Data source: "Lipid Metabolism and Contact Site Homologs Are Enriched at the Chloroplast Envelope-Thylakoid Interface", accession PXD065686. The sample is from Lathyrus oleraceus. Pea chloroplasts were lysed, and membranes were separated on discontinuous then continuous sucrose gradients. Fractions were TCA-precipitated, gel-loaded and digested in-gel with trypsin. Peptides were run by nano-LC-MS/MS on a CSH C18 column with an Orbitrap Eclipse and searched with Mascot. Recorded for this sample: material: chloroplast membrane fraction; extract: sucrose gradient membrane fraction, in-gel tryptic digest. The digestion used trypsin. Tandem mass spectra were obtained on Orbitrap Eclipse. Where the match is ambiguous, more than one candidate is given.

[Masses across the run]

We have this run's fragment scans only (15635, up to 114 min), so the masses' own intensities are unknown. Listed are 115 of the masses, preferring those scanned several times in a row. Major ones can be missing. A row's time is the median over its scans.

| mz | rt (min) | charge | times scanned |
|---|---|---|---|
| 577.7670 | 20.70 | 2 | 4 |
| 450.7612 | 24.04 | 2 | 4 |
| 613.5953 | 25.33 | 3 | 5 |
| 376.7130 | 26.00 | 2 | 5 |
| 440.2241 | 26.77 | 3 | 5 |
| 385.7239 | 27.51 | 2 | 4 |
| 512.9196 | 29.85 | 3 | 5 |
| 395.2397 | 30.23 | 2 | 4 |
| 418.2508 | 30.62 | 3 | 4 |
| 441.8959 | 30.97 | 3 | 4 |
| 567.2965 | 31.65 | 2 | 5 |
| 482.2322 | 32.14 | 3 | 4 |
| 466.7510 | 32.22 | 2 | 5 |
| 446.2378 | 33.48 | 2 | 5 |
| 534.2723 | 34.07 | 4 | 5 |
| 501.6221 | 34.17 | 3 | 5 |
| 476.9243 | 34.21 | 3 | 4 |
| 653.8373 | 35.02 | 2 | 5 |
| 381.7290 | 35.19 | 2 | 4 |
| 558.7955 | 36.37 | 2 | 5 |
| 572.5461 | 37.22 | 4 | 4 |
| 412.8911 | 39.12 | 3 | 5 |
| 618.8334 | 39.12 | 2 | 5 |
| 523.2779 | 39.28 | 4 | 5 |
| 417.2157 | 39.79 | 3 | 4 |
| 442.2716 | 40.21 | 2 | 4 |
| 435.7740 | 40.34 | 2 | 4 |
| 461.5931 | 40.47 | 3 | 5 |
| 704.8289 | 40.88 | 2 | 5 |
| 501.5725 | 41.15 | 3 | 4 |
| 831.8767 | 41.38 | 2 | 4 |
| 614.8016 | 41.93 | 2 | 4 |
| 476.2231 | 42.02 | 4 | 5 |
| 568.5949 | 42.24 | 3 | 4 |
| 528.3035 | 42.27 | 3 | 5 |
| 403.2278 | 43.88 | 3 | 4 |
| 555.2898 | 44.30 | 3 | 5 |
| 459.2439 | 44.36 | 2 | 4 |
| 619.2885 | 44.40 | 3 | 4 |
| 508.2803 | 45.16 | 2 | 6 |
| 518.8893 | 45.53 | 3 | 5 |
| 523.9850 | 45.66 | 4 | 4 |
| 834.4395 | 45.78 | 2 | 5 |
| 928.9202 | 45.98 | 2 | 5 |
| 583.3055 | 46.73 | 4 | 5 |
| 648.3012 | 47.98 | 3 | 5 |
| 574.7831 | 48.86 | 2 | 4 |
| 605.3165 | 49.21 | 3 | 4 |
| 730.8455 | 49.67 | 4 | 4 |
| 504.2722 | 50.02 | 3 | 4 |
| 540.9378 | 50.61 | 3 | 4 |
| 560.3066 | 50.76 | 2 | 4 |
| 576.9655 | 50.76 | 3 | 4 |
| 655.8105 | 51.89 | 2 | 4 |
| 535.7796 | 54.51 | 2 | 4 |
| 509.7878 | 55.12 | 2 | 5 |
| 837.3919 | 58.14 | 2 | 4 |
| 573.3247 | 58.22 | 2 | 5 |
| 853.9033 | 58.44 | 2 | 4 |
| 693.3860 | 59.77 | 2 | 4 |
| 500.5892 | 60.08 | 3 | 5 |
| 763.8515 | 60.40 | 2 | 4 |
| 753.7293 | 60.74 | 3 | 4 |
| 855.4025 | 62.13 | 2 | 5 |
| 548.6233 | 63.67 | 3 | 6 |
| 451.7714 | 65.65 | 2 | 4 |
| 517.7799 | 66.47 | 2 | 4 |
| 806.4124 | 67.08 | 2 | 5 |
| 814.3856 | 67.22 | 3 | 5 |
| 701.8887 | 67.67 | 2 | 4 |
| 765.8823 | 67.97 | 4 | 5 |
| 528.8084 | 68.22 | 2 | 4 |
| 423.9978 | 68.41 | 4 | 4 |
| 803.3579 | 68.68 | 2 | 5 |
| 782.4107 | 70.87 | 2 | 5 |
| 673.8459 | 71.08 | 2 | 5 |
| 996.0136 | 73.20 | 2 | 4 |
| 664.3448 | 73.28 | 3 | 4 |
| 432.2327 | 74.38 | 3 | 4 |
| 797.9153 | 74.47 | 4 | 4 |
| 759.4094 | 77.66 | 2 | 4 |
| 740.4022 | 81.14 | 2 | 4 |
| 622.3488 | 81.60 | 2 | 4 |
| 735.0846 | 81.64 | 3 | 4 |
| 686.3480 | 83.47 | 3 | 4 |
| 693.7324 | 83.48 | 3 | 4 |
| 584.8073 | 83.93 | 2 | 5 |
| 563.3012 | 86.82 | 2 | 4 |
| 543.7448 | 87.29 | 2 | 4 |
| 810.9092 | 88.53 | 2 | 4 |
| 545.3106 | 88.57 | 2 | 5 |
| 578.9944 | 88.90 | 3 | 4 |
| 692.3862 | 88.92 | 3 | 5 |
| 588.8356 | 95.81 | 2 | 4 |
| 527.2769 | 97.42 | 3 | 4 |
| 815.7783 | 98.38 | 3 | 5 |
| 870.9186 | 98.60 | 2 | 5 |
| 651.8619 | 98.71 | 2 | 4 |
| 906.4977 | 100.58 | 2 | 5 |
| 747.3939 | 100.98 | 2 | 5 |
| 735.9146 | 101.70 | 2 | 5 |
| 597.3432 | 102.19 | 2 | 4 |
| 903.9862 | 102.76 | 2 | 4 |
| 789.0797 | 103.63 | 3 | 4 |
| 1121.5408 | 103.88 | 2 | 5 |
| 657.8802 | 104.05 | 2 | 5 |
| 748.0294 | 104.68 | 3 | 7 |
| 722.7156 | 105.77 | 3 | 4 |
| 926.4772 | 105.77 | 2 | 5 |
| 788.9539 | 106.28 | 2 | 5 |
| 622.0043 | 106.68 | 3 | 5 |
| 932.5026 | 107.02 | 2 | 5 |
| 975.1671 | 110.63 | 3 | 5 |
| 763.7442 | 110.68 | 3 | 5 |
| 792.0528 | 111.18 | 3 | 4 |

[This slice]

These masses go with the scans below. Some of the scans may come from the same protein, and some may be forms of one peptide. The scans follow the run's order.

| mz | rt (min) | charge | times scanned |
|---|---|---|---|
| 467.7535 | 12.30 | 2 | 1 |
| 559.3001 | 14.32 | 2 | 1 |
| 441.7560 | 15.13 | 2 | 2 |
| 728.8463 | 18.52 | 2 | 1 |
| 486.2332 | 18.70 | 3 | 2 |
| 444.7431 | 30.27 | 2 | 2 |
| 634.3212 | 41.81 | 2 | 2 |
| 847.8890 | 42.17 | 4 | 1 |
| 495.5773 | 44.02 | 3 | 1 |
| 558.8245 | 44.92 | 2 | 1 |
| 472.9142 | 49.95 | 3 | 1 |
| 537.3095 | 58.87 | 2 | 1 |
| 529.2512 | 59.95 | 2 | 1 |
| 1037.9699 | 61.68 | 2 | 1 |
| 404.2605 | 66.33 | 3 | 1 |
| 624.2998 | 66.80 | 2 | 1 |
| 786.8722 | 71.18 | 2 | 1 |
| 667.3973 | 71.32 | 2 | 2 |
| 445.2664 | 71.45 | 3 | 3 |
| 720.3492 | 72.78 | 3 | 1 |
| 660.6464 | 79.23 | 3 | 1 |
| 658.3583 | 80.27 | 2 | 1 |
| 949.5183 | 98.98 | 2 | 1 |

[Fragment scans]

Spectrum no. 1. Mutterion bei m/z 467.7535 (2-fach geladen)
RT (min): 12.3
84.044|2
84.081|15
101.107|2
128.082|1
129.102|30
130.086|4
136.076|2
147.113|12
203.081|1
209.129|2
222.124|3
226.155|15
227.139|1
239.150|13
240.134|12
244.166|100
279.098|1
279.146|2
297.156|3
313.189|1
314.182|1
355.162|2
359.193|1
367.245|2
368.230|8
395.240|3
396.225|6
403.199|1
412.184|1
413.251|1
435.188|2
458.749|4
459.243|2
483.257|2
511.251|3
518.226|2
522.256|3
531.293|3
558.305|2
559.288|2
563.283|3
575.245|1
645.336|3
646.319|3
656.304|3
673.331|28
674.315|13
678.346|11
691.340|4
Possible peptides:
1) QKGVYDPK 0.99
Source protein: malate dehydrogenase (nemdh, O81609)
Assignments: 84.044 (imm. Q-NH3), 84.081 (imm. K-NH3), 101.107 (imm. K), 129.102 (y1-H2O), 130.086 (y1-NH3), 136.076 (imm. Y), 147.113 (y1), 226.155 (y2-H2O), 227.139 (y2-NH3), 239.150 (b2-H2O), 240.134 (b2-NH3), 244.166 (y2), 279.098 (int. YD), 297.156 (b3-NH3), 314.182 (b3), 359.193 (y3), 395.240 (b4-H2O), 396.225 (b4-NH3), 413.251 (b4), 435.188 (int. GVYD), 458.749 (precursor-H2O(2+)), 459.243 (precursor-NH3(2+)), 522.256 (y4), 558.305 (b5-H2O), 559.288 (b5-NH3), 673.331 (b6-H2O), 674.315 (b6-NH3), 678.346 (y6), 691.340 (b6)

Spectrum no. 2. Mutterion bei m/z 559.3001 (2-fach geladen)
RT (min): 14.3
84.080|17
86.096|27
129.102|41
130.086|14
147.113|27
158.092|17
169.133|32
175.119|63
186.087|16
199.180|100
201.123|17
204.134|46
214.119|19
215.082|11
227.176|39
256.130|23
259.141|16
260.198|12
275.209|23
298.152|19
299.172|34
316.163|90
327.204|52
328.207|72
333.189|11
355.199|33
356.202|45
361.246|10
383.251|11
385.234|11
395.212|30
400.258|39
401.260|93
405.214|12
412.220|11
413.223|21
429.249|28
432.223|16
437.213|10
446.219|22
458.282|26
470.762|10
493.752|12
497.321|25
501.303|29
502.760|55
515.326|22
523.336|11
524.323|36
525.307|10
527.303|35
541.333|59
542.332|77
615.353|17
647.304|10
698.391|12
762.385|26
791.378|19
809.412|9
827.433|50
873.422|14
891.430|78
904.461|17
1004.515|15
Possible peptides:
1) LLEM(+15.99)NPEKK 0.99
Source protein: Fe-S cluster assembly factor HCF101, chloroplastic (KIW84_011032, A0A9D5BE76)
Assignments: 84.080 (imm. K-NH3), 86.096 (imm. L/I), 129.102 (y1-H2O), 130.086 (y1-NH3), 147.113 (y1), 199.180 (a2), 227.176 (b2), 275.209 (y2), 299.172 (y5-H2O(2+)), 355.199 (int. PEK), 437.213 (y7-H2O(2+)), 446.219 (y7(2+)), 470.762 (y8-CH4SO(2+)), 493.752 (y8-H2O(2+)), 501.303 (y4), 502.760 (y8(2+)), 527.303 (precursor-CH4SO(2+)), 615.353 (y5), 698.391 (y6-CH4SO), 762.385 (y6), 827.433 (y7-CH4SO), 873.422 (y7-H2O), 891.430 (y7), 1004.515 (y8)

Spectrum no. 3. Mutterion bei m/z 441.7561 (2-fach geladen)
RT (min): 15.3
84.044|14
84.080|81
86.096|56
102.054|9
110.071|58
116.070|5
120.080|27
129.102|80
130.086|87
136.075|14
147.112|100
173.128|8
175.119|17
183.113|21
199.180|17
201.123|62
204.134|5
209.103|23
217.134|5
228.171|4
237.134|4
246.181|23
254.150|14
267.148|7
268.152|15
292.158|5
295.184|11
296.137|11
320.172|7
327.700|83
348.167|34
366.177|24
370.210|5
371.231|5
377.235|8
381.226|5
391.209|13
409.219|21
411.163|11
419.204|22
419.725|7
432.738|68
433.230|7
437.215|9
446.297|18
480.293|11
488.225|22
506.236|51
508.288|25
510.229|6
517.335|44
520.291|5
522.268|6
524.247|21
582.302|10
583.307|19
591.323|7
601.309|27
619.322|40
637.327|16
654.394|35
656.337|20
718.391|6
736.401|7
Possible peptides:
1) EVHASLVK 0.99
Source protein: Long chain acyl-CoA synthetase 9 (KIW84_061175, A0A9D5A3T3)
Assignments: 84.044 (imm. E-H2O), 84.080 (imm. K-NH3), 86.096 (imm. L/I), 102.054 (a1), 110.071 (imm. H), 129.102 (y1-H2O), 130.086 (y1-NH3), 147.112 (y1), 201.123 (a2), 209.103 (int. HA), 228.171 (y2-H2O), 237.134 (int. VH), 246.181 (y2), 296.137 (int. HAS), 327.700 (y6(2+)), 348.167 (b3-H2O), 366.177 (b3), 371.231 (int. ASLV), 377.235 (y7(2+)), 409.219 (a4), 419.204 (b4-H2O), 437.215 (b4), 446.297 (y4), 506.236 (b5-H2O), 517.335 (y5), 524.247 (b5), 619.322 (b6-H2O), 637.327 (b6), 654.394 (y6), 718.391 (b7-H2O), 736.401 (b7)

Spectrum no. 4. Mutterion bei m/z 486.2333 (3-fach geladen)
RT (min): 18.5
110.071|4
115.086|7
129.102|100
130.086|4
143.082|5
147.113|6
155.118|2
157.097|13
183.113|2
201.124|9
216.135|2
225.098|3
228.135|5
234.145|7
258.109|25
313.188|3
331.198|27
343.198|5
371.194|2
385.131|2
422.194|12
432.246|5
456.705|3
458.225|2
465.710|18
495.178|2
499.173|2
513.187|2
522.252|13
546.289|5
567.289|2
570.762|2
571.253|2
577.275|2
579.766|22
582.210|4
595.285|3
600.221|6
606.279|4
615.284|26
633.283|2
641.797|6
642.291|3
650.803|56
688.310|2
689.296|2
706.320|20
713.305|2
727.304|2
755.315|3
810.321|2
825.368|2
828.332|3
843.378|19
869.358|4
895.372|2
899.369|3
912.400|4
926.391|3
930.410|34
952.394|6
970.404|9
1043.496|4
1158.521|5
Possible peptides:
1) GVAADISHC(+57.02)NTPSK 0.99
Source protein: malate dehydrogenase (nemdh, O81609)
Assignments: 110.071 (imm. H), 115.086 (int. AA-CO), 129.102 (a2), 130.086 (y1-NH3), 143.082 (int. AA), 147.113 (y1), 157.097 (b2), 183.113 (int. IS-H2O), 201.124 (int. IS), 216.135 (y2-H2O), 225.098 (int. SH), 228.135 (b3), 234.145 (y2), 258.109 (int. AAD), 313.188 (y3-H2O), 331.198 (y3), 371.194 (int. AADI), 385.131 (int. SHC(+57.02)), 422.194 (y7(2+)), 432.246 (y4), 456.705 (y8-H2O(2+)), 465.710 (y8(2+)), 499.173 (int. SHC(+57.02)N), 513.187 (int. HC(+57.02)NT), 522.252 (y9(2+)), 546.289 (y5), 570.762 (y10-H2O(2+)), 571.253 (y10-NH3(2+)), 579.766 (y10(2+)), 606.279 (y11-H2O(2+)), 615.284 (y11(2+)), 641.797 (y12-H2O(2+)), 642.291 (y12-NH3(2+)), 650.803 (y12(2+)), 688.310 (y6-H2O), 689.296 (y6-NH3), 706.320 (y6), 825.368 (y7-H2O), 843.378 (y7), 912.400 (y8-H2O), 930.410 (y8), 1043.496 (y9), 1158.521 (y10)

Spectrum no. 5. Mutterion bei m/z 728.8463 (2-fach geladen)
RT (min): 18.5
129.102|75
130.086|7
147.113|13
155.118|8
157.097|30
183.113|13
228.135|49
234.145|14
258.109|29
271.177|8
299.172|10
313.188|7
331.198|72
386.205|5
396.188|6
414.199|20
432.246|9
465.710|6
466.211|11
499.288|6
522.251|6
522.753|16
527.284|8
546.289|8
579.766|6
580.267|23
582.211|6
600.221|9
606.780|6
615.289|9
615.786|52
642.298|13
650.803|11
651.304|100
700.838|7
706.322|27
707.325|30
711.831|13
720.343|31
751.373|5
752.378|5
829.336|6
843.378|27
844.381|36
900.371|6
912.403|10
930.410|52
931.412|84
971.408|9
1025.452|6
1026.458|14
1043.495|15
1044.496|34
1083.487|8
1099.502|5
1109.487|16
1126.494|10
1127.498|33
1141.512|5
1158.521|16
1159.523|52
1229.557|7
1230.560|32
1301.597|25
The same neutral mass as scan 4, in a different charge state and at about the same time. Shared peaks include scan 4's y8, y8(2+), y9, y9(2+), y10, y10(2+), y11(2+) and y12(2+).
Possible peptides:
1) GVAADISHC(+57.02)NTPSK 0.99
Source protein: malate dehydrogenase (nemdh, O81609)
Assignments: 129.102 (a2), 130.086 (y1-NH3), 147.113 (y1), 157.097 (b2), 228.135 (b3), 234.145 (y2), 258.109 (int. AAD), 271.177 (a4), 299.172 (b4), 313.188 (y3-H2O), 331.198 (y3), 386.205 (a5), 396.188 (b5-H2O), 414.199 (b5), 432.246 (y4), 465.710 (y8(2+)), 499.288 (a6), 522.251 (y9(2+)), 527.284 (b6), 546.289 (y5), 579.766 (y10(2+)), 615.289 (y11(2+)), 650.803 (y12(2+)), 706.322 (y6), 751.373 (b8), 843.378 (y7), 912.403 (y8-H2O), 930.410 (y8), 1025.452 (b10), 1043.495 (y9), 1126.494 (b11), 1158.521 (y10), 1229.557 (y11)

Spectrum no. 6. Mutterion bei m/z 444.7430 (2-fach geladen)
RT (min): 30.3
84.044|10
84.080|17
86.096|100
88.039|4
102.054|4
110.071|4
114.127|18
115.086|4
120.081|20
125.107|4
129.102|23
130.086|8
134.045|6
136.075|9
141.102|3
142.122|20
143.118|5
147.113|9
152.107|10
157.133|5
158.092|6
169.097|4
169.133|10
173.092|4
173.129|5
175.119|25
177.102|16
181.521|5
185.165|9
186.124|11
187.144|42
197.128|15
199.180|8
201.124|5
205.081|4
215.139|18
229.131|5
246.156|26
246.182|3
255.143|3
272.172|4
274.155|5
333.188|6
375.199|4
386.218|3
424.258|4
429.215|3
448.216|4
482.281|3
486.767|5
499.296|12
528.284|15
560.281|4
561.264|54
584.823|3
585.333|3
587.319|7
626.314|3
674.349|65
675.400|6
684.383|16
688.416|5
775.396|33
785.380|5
Possible peptides:
1) LTLDAEAR 0.99
Source protein: 5-formyltetrahydrofolate cyclo-ligase-like protein COG0212 (KIW84_012589, A0A9D5BIC3)
Assignments: 84.044 (imm. E-H2O), 86.096 (imm. L/I), 88.039 (imm. D), 102.054 (imm. E), 158.092 (y1-NH3), 175.119 (y1), 187.144 (a2), 197.128 (b2-H2O), 215.139 (b2), 229.131 (y2-NH3), 246.156 (y2), 375.199 (y3), 429.215 (y4-NH3), 561.264 (y5), 674.349 (y6), 775.396 (y7)

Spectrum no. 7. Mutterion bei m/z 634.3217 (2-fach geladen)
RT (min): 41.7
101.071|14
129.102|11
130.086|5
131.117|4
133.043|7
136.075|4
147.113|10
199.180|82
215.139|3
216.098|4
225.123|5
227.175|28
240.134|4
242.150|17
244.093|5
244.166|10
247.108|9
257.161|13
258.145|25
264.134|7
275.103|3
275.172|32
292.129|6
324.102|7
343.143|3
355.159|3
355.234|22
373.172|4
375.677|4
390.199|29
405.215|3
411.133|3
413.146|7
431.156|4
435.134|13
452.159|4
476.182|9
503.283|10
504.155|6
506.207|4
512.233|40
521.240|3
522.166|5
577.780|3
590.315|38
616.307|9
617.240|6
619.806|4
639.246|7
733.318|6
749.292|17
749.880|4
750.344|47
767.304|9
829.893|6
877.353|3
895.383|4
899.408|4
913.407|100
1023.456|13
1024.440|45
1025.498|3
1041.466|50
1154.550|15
Possible peptides:
1) ILQYC(+57.02)SIDQK 0.99
Source protein: PGR5-like protein 1A (KIW84_025290, A0A9D4YIU0)
Assignments: 101.071 (imm. Q), 129.102 (y1-H2O), 130.086 (y1-NH3), 133.043 (imm. C(cam)), 136.075 (imm. Y), 147.113 (y1), 199.180 (a2), 216.098 (int. DQ-CO), 227.175 (b2), 242.150 (int. LQ), 244.093 (int. DQ), 257.161 (y2-H2O), 258.145 (y2-NH3), 264.134 (int. QY-CO), 275.172 (y2), 292.129 (int. QY), 324.102 (int. YC(+57.02)), 355.234 (b3), 373.172 (y3-NH3), 375.677 (y6(2+)), 390.199 (y3), 405.215 (int. LQY), 411.133 (int. YC(+57.02)S), 452.159 (int. QYC(+57.02)), 476.182 (int. C(+57.02)SID), 503.283 (y4), 512.233 (y8-H2O(2+)), 521.240 (y8(2+)), 577.780 (y9(2+)), 590.315 (y5), 733.318 (y6-NH3), 750.344 (y6), 913.407 (y7), 1023.456 (y8-H2O), 1024.440 (y8-NH3), 1041.466 (y8), 1154.550 (y9)

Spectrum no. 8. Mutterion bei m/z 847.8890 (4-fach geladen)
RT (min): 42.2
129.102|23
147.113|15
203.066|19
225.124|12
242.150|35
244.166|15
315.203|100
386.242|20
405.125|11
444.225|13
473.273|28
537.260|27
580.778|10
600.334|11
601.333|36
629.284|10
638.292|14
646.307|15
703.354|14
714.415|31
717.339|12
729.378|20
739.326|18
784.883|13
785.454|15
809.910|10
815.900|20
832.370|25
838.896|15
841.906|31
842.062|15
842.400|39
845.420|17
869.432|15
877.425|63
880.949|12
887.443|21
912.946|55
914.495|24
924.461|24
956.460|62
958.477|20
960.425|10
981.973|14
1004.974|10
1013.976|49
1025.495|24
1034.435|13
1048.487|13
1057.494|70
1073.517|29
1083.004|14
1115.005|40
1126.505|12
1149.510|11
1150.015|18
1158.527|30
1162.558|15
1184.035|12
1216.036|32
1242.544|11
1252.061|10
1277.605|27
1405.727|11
Possible peptides:
1) IQKTEESAADSDSDSAANYKDTM(+15.99)EALQSAPAK 0.99
Source protein: Protein TIC 100 (KIW84_057159, A0A9D4X3G5)
Assignments: 129.102 (y1-H2O), 147.113 (y1), 203.066 (int. DS), 225.124 (b2-NH3), 242.150 (b2), 315.203 (y3), 386.242 (y4), 405.125 (int. DSDS), 444.225 (b8(2+)), 473.273 (y5), 537.260 (b10(2+)), 580.778 (b11(2+)), 600.334 (b5), 601.333 (y6), 629.284 (b12-H2O(2+)), 638.292 (b12(2+)), 703.354 (y13(2+)), 714.415 (y7), 729.378 (b6), 739.326 (b14(2+)), 784.883 (y14(2+)), 785.454 (y8), 809.910 (y15-CH4SO(2+)), 841.906 (y15(2+)), 869.432 (b8-H2O), 877.425 (y16(2+)), 880.949 (y17-CH4SO(2+)), 887.443 (b8), 912.946 (y17(2+)), 914.495 (y9), 924.461 (y18-CH4SO(2+)), 956.460 (y18(2+)), 958.477 (b9), 981.973 (y19-CH4SO(2+)), 1004.974 (y19-H2O(2+)), 1013.976 (y19(2+)), 1025.495 (y20-CH4SO(2+)), 1048.487 (y20-H2O(2+)), 1057.494 (y20(2+)), 1073.517 (b10), 1083.004 (y21-CH4SO(2+)), 1115.005 (y21(2+)), 1149.510 (y22-H2O(2+)), 1150.015 (y22-NH3(2+)), 1158.527 (y22(2+)), 1184.035 (y23-CH4SO(2+)), 1216.036 (y23(2+)), 1242.544 (y24-H2O(2+)), 1277.605 (y12)

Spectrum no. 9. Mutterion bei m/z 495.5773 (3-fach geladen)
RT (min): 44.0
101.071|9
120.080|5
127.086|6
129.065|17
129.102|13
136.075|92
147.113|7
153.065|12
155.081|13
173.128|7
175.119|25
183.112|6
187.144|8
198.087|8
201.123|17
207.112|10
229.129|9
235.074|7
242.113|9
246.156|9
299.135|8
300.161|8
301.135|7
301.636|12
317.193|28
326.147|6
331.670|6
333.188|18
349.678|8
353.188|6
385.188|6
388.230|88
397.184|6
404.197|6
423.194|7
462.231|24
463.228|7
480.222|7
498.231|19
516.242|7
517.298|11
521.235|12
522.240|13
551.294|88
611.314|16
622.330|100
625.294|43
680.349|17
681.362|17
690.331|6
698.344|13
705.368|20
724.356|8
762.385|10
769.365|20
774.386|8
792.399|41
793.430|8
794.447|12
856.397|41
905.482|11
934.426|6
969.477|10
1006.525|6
Possible peptides:
1) AGAGSATLSM(+15.99)AYAAAR 0.99
Source protein: malate dehydrogenase (nemdh, O81609)
Assignments: 101.071 (a2), 129.065 (b2), 136.075 (imm. Y), 173.128 (int. LS-CO), 175.119 (y1), 183.112 (int. LS-H2O), 201.123 (int. LS), 229.129 (y2-NH3), 235.074 (int. SM(+15.99)), 246.156 (y2), 317.193 (y3), 326.147 (b5-H2O), 353.188 (y7-CH4SO(2+)), 385.188 (y7(2+)), 388.230 (y4), 397.184 (b6-H2O), 498.231 (b7-H2O), 516.242 (b7), 551.294 (y5), 611.314 (b8-H2O), 622.330 (y6), 698.344 (b9-H2O), 705.368 (y7-CH4SO), 769.365 (y7), 792.399 (y8-CH4SO), 856.397 (y8), 905.482 (y9-CH4SO), 934.426 (b11), 969.477 (y9), 1006.525 (y10-CH4SO)

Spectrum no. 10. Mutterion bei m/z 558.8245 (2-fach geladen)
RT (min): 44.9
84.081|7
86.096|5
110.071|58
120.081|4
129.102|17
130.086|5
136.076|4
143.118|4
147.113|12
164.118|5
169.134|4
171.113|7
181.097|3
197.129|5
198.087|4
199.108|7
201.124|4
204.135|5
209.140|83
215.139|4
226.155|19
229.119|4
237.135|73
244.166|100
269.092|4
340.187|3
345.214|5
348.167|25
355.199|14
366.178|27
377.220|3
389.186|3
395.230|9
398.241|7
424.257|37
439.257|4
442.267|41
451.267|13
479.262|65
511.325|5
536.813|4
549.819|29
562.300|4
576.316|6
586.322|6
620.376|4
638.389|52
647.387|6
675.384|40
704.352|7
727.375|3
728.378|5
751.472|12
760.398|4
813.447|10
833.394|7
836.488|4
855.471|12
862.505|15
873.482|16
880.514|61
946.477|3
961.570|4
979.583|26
Possible peptides:
1) HVEIPVPTPK 0.99
Source protein: Enoyl reductase (ER) domain-containing protein (KIW84_074707, A0A9D5A093)
Assignments: 84.081 (imm. K-NH3), 86.096 (imm. L/I), 110.071 (imm. H), 129.102 (y1-H2O), 130.086 (y1-NH3), 147.113 (y1), 169.134 (int. PV-CO), 171.113 (int. PT-CO), 181.097 (int. PT-H2O), 197.129 (int. PV), 199.108 (int. PT), 201.124 (int. VE-CO), 209.140 (a2), 226.155 (y2-H2O), 229.119 (int. VE), 237.135 (b2), 244.166 (y2), 340.187 (int. EIP), 345.214 (y3), 348.167 (b3-H2O), 366.178 (b3), 395.230 (int. PVPT), 424.257 (y4-H2O), 439.257 (int. VEIP), 442.267 (y4), 451.267 (a4), 479.262 (b4), 549.819 (precursor-H2O(2+)), 576.316 (b5), 620.376 (y6-H2O), 638.389 (y6), 647.387 (a6), 675.384 (b6), 751.472 (y7), 855.471 (b8-H2O), 862.505 (y8-H2O), 873.482 (b8), 880.514 (y8), 961.570 (y9-H2O), 979.583 (y9)

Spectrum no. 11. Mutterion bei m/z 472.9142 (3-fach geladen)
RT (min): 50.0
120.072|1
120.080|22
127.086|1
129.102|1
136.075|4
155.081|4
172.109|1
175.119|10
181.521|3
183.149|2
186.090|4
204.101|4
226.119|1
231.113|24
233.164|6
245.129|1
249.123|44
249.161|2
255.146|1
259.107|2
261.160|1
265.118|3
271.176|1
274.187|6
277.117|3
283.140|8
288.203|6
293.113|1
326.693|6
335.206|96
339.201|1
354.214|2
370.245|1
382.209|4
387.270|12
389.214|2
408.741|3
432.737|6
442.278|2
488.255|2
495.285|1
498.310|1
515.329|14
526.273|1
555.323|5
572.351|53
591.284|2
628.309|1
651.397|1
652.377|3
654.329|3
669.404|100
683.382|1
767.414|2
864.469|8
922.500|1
Possible peptides:
1) FIYEPIQHDVR 0.90
Source protein: DUF7781 domain-containing protein (KIW84_040646, A0A9D5AQ22)
Assignments: 120.080 (imm. F), 136.075 (imm. Y), 175.119 (y1), 233.164 (a2), 261.160 (b2), 274.187 (y2), 389.214 (y3), 432.737 (y7(2+)), 488.255 (y8-H2O(2+)), 526.273 (y4), 654.329 (y5), 767.414 (y6), 864.469 (y7)
Probably co-isolated: EFPGQVLR [z=2] - 277.117 (b2), 288.203 (y2), 387.270 (y3), 515.329 (y4), 572.351 (y5), 669.404 (y6)

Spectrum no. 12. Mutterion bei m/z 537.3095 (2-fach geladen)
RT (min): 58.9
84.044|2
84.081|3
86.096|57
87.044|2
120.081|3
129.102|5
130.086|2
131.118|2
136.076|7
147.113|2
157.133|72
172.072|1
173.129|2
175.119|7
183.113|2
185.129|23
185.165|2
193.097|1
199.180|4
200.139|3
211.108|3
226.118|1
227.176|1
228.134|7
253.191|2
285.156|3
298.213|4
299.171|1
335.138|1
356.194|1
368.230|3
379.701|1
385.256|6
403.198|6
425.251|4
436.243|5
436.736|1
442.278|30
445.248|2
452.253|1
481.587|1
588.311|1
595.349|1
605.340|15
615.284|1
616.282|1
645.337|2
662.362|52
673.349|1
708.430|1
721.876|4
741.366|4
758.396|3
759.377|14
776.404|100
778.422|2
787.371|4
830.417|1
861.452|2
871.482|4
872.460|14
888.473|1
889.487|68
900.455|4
Possible peptides:
1) AIINGYGPLR 0.99
Source protein: Omega-6 fatty acid desaturase (KIW84_040250, A0A9D4X867)
Assignments: 86.096 (imm. L/I), 136.076 (imm. Y), 157.133 (a2), 172.072 (int. NG), 175.119 (y1), 185.129 (b2), 199.180 (int. II-CO), 200.139 (int. IN-CO), 227.176 (int. II), 228.134 (int. IN), 285.156 (int. ING), 298.213 (b3), 368.230 (y3-NH3), 385.256 (y3), 425.251 (y4-NH3), 436.736 (y8-NH3(2+)), 442.278 (y4), 445.248 (y8(2+)), 452.253 (b5-NH3), 588.311 (y5-NH3), 605.340 (y5), 645.337 (y6-NH3), 662.362 (y6), 759.377 (y7-NH3), 776.404 (y7), 872.460 (y8-NH3), 889.487 (y8)

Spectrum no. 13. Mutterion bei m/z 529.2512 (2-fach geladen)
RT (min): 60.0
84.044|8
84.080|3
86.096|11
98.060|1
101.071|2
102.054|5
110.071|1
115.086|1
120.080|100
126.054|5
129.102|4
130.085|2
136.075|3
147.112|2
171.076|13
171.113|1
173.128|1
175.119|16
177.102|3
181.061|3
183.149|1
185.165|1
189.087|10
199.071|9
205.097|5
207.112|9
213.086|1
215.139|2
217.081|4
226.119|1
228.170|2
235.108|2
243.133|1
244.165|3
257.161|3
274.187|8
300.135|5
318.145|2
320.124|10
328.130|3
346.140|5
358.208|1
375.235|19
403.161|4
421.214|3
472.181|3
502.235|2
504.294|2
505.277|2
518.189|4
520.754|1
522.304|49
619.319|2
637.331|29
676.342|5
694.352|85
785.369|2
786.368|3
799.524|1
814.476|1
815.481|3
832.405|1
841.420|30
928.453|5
Possible peptides:
1) ESFGDFTVR 0.99
Source protein: Sulfite reductase [ferredoxin], chloroplastic (SIR, Q75NZ0)
Assignments: 84.044 (imm. E-H2O), 102.054 (a1), 120.080 (imm. F), 175.119 (y1), 177.102 (int. FG-CO), 189.087 (a2), 199.071 (b2-H2O), 205.097 (int. FG), 207.112 (int. SF-CO), 217.081 (b2), 235.108 (int. SF), 257.161 (y2-NH3), 274.187 (y2), 320.124 (int. FGD), 346.140 (b3-H2O), 358.208 (y3-NH3), 375.235 (y3), 403.161 (b4-H2O), 421.214 (y7(2+)), 504.294 (y4-H2O), 505.277 (y4-NH3), 518.189 (b5-H2O), 522.304 (y4), 619.319 (y5-H2O), 637.331 (y5), 676.342 (y6-H2O), 694.352 (y6), 841.420 (y7), 928.453 (y8)

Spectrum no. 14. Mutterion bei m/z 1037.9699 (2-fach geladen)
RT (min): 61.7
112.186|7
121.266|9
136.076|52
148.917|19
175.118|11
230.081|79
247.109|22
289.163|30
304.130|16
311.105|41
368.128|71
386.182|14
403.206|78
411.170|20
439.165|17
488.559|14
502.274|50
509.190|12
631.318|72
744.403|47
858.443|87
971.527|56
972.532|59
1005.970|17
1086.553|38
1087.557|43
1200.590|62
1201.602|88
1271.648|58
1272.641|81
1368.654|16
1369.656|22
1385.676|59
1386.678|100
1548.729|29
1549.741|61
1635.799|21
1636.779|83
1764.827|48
Possible peptides: no reliable match

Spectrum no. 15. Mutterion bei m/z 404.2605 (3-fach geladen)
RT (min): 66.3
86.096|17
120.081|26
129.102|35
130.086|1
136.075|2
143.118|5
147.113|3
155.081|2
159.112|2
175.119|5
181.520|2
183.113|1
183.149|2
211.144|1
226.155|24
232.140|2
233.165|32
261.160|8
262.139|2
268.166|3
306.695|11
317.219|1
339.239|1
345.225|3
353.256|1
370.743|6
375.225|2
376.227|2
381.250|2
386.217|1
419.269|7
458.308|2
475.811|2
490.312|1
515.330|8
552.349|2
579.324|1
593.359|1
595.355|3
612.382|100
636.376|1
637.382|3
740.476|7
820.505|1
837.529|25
Possible peptides:
1) IFIPKPGIIGR 0.99
Source protein: Inactive ATP-dependent zinc metalloprotease FTSHI 2 (KIW84_058165, A0A9D5APW6)
Assignments: 86.096 (imm. L/I), 120.081 (imm. F), 155.081 (int. PG), 175.119 (y1), 183.149 (int. IP-CO), 211.144 (int. IP), 226.155 (int. PK), 232.140 (y2), 233.165 (a2), 261.160 (b2), 268.166 (int. PGI), 306.695 (y6(2+)), 339.239 (int. IPK), 345.225 (y3), 370.743 (y7(2+)), 381.250 (int. PGII), 419.269 (y8(2+)), 458.308 (y4), 475.811 (y9(2+)), 515.330 (y5), 595.355 (y6-NH3), 612.382 (y6), 740.476 (y7), 820.505 (y8-NH3), 837.529 (y8)

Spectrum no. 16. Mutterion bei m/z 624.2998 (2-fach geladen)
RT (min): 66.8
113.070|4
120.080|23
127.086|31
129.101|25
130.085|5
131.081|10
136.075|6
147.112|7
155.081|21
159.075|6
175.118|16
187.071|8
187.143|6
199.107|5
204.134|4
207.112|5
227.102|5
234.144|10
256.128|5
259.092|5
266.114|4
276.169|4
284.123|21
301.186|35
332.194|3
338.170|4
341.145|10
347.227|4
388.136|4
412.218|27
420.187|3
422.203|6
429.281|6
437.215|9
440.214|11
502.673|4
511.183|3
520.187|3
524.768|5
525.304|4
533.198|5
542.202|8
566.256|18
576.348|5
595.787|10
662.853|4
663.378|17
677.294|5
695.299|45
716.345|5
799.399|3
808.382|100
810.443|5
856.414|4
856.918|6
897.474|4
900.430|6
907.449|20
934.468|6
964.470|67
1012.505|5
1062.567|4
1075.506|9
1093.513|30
Possible peptides:
1) GPEGVIEEFDR 0.99
Source protein: Protein TIC 100 (KIW84_057159, A0A9D4X3G5)
Assignments: 120.080 (imm. F), 127.086 (a2), 155.081 (b2), 159.075 (int. EG-CO), 175.118 (y1), 187.071 (int. EG), 199.107 (int. PE-CO), 227.102 (int. PE), 256.128 (a3), 259.092 (int. EE), 266.114 (b3-H2O), 284.123 (b3), 341.145 (b4), 412.218 (a5), 420.187 (y3-NH3), 422.203 (b5-H2O), 437.215 (y3), 440.214 (b5), 566.256 (y4), 595.787 (y10(2+)), 677.294 (y5-H2O), 695.299 (y5), 808.382 (y6), 907.449 (y7), 964.470 (y8), 1075.506 (y9-H2O), 1093.513 (y9)

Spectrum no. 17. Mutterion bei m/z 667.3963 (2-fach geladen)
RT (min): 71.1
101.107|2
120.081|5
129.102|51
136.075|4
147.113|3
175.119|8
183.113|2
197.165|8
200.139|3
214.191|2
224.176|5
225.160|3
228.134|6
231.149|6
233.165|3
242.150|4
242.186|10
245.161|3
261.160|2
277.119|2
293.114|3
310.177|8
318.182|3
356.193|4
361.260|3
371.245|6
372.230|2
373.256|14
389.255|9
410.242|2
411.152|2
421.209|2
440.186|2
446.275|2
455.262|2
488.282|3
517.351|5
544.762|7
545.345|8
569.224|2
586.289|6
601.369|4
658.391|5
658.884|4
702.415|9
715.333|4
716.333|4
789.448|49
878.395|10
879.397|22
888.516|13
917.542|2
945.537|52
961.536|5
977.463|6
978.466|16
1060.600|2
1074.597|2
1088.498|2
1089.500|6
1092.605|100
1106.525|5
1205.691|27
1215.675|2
Possible peptides:
1) KLFGVSTLDVVR 0.99
Source protein: malate dehydrogenase (nemdh, O81609)
Assignments: 101.107 (a1), 120.081 (imm. F), 175.119 (y1), 214.191 (a2), 224.176 (b2-H2O), 225.160 (b2-NH3), 233.165 (int. LF-CO), 242.186 (b2), 261.160 (int. LF), 318.182 (int. LFG), 361.260 (a3), 371.245 (b3-H2O), 372.230 (b3-NH3), 373.256 (y3), 389.255 (b3), 446.275 (b4), 488.282 (y4), 517.351 (a5), 545.345 (b5), 601.369 (y5), 658.391 (precursor-H2O(2+)), 658.884 (precursor-NH3(2+)), 702.415 (y6), 789.448 (y7), 888.516 (y8), 945.537 (y9), 961.536 (b9), 1060.600 (b10), 1074.597 (y10-H2O), 1092.605 (y10), 1205.691 (y11)
Probably co-isolated: GGLQVYEFEYK [z=2] - 147.113 (y1), 228.134 (b3), 310.177 (y2), 356.193 (b4), 455.262 (b5), 586.289 (y4), 715.333 (y5), 878.395 (y6), 977.463 (y7)

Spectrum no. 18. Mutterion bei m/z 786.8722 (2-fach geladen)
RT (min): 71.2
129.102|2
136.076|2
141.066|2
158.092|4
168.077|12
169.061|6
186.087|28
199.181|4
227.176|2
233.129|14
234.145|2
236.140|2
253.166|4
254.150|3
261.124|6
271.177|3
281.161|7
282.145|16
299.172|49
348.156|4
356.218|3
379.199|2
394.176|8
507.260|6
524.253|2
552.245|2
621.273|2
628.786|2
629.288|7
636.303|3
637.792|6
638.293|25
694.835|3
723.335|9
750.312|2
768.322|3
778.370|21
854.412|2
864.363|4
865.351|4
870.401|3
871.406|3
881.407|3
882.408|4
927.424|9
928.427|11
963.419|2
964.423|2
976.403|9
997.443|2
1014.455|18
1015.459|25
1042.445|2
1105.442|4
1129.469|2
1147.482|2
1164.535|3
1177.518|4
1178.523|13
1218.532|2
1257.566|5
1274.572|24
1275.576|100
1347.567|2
Possible peptides:
1) QGIPYSGFSELC(+57.02)SK 0.99
Source protein: Long chain acyl-CoA synthetase 9 (KIW84_061175, A0A9D5A3T3)
Assignments: 129.102 (y1-H2O), 136.076 (imm. Y), 158.092 (a2), 168.077 (b2-H2O), 169.061 (b2-NH3), 186.087 (b2), 233.129 (int. PY-CO), 234.145 (y2), 261.124 (int. PY), 271.177 (a3), 281.161 (b3-H2O), 282.145 (b3-NH3), 299.172 (b3), 348.156 (int. PYS), 379.199 (b4-NH3), 394.176 (y3), 507.260 (y4), 552.245 (int. PYSGF), 628.786 (y11-H2O(2+)), 629.288 (b6-NH3), 636.303 (y5), 637.792 (y11(2+)), 723.335 (y6), 870.401 (y7), 927.424 (y8), 1014.455 (y9), 1177.518 (y10), 1274.572 (y11)

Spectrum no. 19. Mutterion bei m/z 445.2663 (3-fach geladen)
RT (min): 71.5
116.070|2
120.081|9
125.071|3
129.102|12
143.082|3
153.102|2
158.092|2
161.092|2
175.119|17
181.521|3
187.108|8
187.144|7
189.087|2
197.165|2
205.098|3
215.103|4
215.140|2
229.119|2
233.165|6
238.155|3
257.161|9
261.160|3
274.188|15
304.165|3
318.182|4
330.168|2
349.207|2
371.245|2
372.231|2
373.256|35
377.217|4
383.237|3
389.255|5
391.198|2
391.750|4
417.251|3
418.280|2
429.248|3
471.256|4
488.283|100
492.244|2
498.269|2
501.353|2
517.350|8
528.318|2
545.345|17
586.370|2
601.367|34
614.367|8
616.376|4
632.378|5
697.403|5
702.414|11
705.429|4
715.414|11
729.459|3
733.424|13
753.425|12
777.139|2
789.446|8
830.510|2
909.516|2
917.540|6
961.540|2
Same neutral mass as scan 17, at another charge and at about the same time. Shared peaks include scan 17's b5, b9, y1, y3, y4, y5, y6 and y7.
Possible peptides:
1) KLFGVSTLDVVR 0.99
Source protein: malate dehydrogenase (nemdh, O81609)
Assignments: 120.081 (imm. F), 158.092 (y1-NH3), 161.092 (int. ST-CO), 175.119 (y1), 187.108 (int. VS), 187.144 (int. TL-CO), 189.087 (int. ST), 205.098 (int. FG), 215.103 (int. DV), 215.140 (int. TL), 229.119 (int. LD), 233.165 (int. LF-CO), 257.161 (y2-NH3), 261.160 (int. LF), 274.188 (y2), 304.165 (int. FGV), 318.182 (int. LFG), 330.168 (int. TLD), 371.245 (b3-H2O), 372.231 (b3-NH3), 373.256 (y3), 389.255 (b3), 391.198 (int. FGVS), 417.251 (int. LFGV), 429.248 (b4-NH3), 471.256 (y4-NH3), 488.283 (y4), 517.350 (a5), 528.318 (b5-NH3), 545.345 (b5), 601.367 (y5), 614.367 (b6-H2O), 632.378 (b6), 702.414 (y6), 705.429 (a7), 715.414 (b7-H2O), 733.424 (b7), 789.446 (y7), 961.540 (b9)

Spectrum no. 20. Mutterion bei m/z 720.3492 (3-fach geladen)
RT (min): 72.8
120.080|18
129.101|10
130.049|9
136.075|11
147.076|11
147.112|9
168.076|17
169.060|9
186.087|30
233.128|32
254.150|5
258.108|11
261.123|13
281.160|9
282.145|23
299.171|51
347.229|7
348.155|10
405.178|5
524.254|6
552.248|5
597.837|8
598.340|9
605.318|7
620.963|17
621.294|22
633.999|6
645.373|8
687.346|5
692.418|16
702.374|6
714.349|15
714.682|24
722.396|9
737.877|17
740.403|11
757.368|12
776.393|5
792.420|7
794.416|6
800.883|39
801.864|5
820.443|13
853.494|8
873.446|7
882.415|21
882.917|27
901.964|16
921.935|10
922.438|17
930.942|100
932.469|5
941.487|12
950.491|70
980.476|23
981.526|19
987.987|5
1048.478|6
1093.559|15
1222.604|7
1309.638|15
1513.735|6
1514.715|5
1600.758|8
Relative to scan 18, the neutral mass is about 586.30 Da heavier. Shared peaks include scan 18's b2 and b3. Moved by the same mass: that scan's y2 to 820.443 (y7 here), y3 to 980.476 (y8 here), y4 to 1093.559 (y9 here), y5 to 1222.604 (y10 here), y6 to 1309.638 (y11 here).
Possible peptides:
1) QGIPYSGFSELC(+57.02)SKEESLK 0.99
Source protein: Long chain acyl-CoA synthetase 9 (KIW84_061175, A0A9D5A3T3)
Assignments: 120.080 (imm. F), 129.101 (y1-H2O), 136.075 (imm. Y), 147.112 (y1), 168.076 (b2-H2O), 169.060 (b2-NH3), 186.087 (b2), 233.128 (int. PY-CO), 261.123 (int. PY), 281.160 (b3-H2O), 282.145 (b3-NH3), 299.171 (b3), 347.229 (y3), 348.155 (int. PYS), 405.178 (int. PYSG), 552.248 (int. PYSGF), 605.318 (y5), 620.963 (y16(3+)), 621.294 (y16(3+) M+1), 714.349 (precursor-H2O(3+)), 714.682 (precursor-NH3(3+)), 757.368 (y13(2+)), 800.883 (y14(2+)), 820.443 (y7), 882.415 (y15(2+)), 882.917 (y15(2+) M+1), 921.935 (y16-H2O(2+)), 922.438 (y16-H2O(2+) M+1), 930.942 (y16(2+)), 980.476 (y8), 1048.478 (b10-H2O), 1093.559 (y9), 1222.604 (y10), 1309.638 (y11), 1513.735 (y13), 1600.758 (y14)

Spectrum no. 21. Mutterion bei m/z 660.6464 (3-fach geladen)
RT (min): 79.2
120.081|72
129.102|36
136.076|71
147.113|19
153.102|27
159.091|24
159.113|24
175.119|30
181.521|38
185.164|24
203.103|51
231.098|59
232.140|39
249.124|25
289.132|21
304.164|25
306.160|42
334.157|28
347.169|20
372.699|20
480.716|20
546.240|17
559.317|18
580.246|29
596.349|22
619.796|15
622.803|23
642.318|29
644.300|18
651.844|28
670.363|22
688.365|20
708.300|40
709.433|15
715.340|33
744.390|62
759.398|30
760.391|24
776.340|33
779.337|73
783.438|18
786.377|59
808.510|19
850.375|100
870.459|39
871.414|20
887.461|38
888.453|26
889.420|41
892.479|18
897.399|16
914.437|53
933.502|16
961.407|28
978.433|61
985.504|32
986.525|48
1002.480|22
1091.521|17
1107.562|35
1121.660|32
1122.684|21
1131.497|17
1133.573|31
Possible peptides:
1) TEITTDDLLQAAQM(+15.99)EER 0.99
Source protein: Inactive ATP-dependent zinc metalloprotease FTSHI 2 (KIW84_058165, A0A9D5APW6)
Assignments: 175.119 (y1), 203.103 (a2), 231.098 (b2), 304.164 (y2), 480.716 (y8-H2O(2+)), 580.246 (y4), 644.300 (y5-CH4SO), 708.300 (y5), 715.340 (y6-CH4SO), 776.340 (b7), 779.337 (y6), 786.377 (y7-CH4SO), 850.375 (y7), 871.414 (b8-H2O), 889.420 (b8), 914.437 (y8-CH4SO), 961.407 (y8-NH3), 978.433 (y8), 1091.521 (y9)

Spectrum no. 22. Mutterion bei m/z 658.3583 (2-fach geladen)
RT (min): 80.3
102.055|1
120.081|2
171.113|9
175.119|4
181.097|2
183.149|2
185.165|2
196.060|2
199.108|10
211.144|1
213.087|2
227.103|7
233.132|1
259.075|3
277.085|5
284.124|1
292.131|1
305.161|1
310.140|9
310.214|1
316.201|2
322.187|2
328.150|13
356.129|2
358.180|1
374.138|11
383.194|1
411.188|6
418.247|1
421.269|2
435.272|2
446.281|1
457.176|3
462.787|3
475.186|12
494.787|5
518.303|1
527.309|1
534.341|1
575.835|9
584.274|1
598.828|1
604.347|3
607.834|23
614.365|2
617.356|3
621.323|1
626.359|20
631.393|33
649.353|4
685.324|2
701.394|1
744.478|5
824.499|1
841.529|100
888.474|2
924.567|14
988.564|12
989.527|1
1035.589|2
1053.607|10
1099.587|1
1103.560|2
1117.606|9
Possible peptides:
1) TPEM(+15.99)PLPVLFR 0.99
Source protein: Inactive ATP-dependent zinc metalloprotease FTSHI 2 (KIW84_058165, A0A9D5APW6)
Assignments: 102.055 (imm. E), 120.081 (imm. F), 171.113 (a2), 175.119 (y1), 181.097 (b2-H2O), 183.149 (int. PL-CO), 199.108 (b2), 211.144 (int. PL), 227.103 (int. PE), 259.075 (int. EM(+15.99)-H2O), 277.085 (int. EM(+15.99)), 305.161 (y2-NH3), 310.140 (b3-H2O), 310.214 (int. LPV), 316.201 (y5(2+)), 322.187 (y2), 328.150 (b3), 356.129 (int. PEM(+15.99)-H2O), 358.180 (int. M(+15.99)PL), 374.138 (int. PEM(+15.99)), 411.188 (b4-CH4SO), 418.247 (y3-NH3), 421.269 (y7(2+)), 435.272 (y3), 457.176 (b4-H2O), 462.787 (y8-CH4SO(2+)), 475.186 (b4), 494.787 (y8(2+)), 534.341 (y4), 575.835 (y10-CH4SO(2+)), 584.274 (int. PEM(+15.99)PL), 598.828 (y10-H2O(2+)), 607.834 (y10(2+)), 614.365 (y5-NH3), 621.323 (b6-CH4SO), 626.359 (precursor-CH4SO(2+)), 631.393 (y5), 649.353 (precursor-H2O(2+)), 685.324 (b6), 744.478 (y6), 824.499 (y7-NH3), 841.529 (y7), 924.567 (y8-CH4SO), 988.564 (y8), 1053.607 (y9-CH4SO), 1117.606 (y9)

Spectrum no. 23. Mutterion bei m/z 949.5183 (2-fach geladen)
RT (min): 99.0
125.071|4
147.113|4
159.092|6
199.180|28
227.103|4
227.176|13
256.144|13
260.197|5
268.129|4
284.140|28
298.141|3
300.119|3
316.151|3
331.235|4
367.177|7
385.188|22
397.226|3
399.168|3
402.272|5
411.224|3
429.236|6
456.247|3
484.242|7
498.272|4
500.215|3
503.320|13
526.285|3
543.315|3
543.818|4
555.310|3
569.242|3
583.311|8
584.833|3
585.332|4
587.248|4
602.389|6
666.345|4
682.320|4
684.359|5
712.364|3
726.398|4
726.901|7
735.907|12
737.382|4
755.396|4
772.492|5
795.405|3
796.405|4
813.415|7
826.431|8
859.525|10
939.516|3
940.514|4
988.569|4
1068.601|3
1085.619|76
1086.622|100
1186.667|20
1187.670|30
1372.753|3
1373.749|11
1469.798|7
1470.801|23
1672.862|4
Possible peptides:
1) LLSDPWTPESGLVTAALK 0.99
Source protein: Long chain acyl-CoA synthetase 9 (KIW84_061175, A0A9D5A3T3)
Assignments: 147.113 (y1), 159.092 (imm. W), 199.180 (a2), 227.103 (int. PE), 227.176 (b2), 256.144 (int. PW-CO), 260.197 (y2), 284.140 (int. PW), 298.141 (int. LSD-H2O), 300.119 (int. SDP), 316.151 (int. LSD), 331.235 (y3), 367.177 (int. PWT-H2O), 385.188 (int. PWT), 399.168 (int. DPW), 402.272 (y4), 411.224 (b4-H2O), 429.236 (b4), 484.242 (int. PESGL), 500.215 (int. DPWT), 503.320 (y5), 526.285 (b5), 543.315 (y11(2+)), 583.311 (int. PESGLV), 584.833 (y12-H2O(2+)), 585.332 (y12-H2O(2+) M+1), 602.389 (y6), 712.364 (b6), 726.398 (y14-H2O(2+)), 772.492 (y8), 795.405 (b7-H2O), 813.415 (b7), 859.525 (y9), 940.514 (precursor-H2O(2+)), 988.569 (y10), 1068.601 (y11-NH3), 1085.619 (y11), 1086.622 (y11 M+1), 1186.667 (y12), 1372.753 (y13), 1469.798 (y14)

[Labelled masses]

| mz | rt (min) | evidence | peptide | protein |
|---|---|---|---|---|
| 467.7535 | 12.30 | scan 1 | QKGVYDPK | nemdh |
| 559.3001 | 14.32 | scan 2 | LLEM(+15.99)NPEKK | Fe-S cluster assembly factor HCF101, chloroplastic (A0A9D5BE76) |
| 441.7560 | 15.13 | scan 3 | EVHASLVK | Long chain acyl-CoA synthetase 9 (A0A9D5A3T3) |
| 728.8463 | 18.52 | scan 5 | GVAADISHC(+57.02)NTPSK | nemdh |
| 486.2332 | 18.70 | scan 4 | GVAADISHC(+57.02)NTPSK | nemdh |
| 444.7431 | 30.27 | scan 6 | LTLDAEAR | 5-formyltetrahydrofolate cyclo-ligase-like protein COG0212 (A0A9D5BIC3) |
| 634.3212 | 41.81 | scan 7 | ILQYC(+57.02)SIDQK | PGR5-like protein 1A (A0A9D4YIU0) |
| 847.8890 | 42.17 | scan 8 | IQKTEESAADSDSDSAANYKDTM(+15.99)EALQSAPAK | Protein TIC 100 (A0A9D4X3G5) |
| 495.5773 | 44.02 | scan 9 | AGAGSATLSM(+15.99)AYAAAR | nemdh |
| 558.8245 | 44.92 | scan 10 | HVEIPVPTPK | Enoyl reductase (ER) domain-containing protein (A0A9D5A093) |
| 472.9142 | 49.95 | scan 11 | FIYEPIQHDVR | DUF7781 domain-containing protein (A0A9D5AQ22) |
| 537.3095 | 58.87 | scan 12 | AIINGYGPLR | Omega-6 fatty acid desaturase (A0A9D4X867) |
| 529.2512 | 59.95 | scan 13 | ESFGDFTVR | SIR |
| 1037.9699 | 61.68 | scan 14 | unassigned | - |
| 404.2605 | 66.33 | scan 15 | IFIPKPGIIGR | Inactive ATP-dependent zinc metalloprotease FTSHI 2 (A0A9D5APW6) |
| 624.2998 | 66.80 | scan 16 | GPEGVIEEFDR | Protein TIC 100 (A0A9D4X3G5) |
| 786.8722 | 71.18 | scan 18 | QGIPYSGFSELC(+57.02)SK | Long chain acyl-CoA synthetase 9 (A0A9D5A3T3) |
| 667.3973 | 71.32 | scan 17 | KLFGVSTLDVVR | nemdh |
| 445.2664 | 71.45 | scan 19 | KLFGVSTLDVVR | nemdh |
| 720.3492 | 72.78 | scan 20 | QGIPYSGFSELC(+57.02)SKEESLK | Long chain acyl-CoA synthetase 9 (A0A9D5A3T3) |
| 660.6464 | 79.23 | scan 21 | TEITTDDLLQAAQM(+15.99)EER | Inactive ATP-dependent zinc metalloprotease FTSHI 2 (A0A9D5APW6) |
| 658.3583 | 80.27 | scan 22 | TPEM(+15.99)PLPVLFR | Inactive ATP-dependent zinc metalloprotease FTSHI 2 (A0A9D5APW6) |
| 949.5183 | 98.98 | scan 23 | LLSDPWTPESGLVTAALK | Long chain acyl-CoA synthetase 9 (A0A9D5A3T3) |

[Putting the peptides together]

- Scans 1, 4, 5, 9, 17 and 19: 4 peptides of malate dehydrogenase (nemdh, O81609). These scans cover residues 118-131, 212-231 and 297-312 of its 398 residues.
- Scans 3, 18, 20 and 23: 4 peptides of Long chain acyl-CoA synthetase 9 (KIW84_061175, A0A9D5A3T3). These scans cover residues 613-639 and 657-674 of its 694 residues.
- Scans 8 and 16: 2 peptides of Protein TIC 100 (KIW84_057159, A0A9D4X3G5). These scans cover residues 49-80 and 176-186 of its 829 residues.
- Scans 15, 21 and 22: 3 peptides of Inactive ATP-dependent zinc metalloprotease FTSHI 2 (KIW84_058165, A0A9D5APW6). These scans cover residues 201-211, 590-600 and 651-667 of its 888 residues.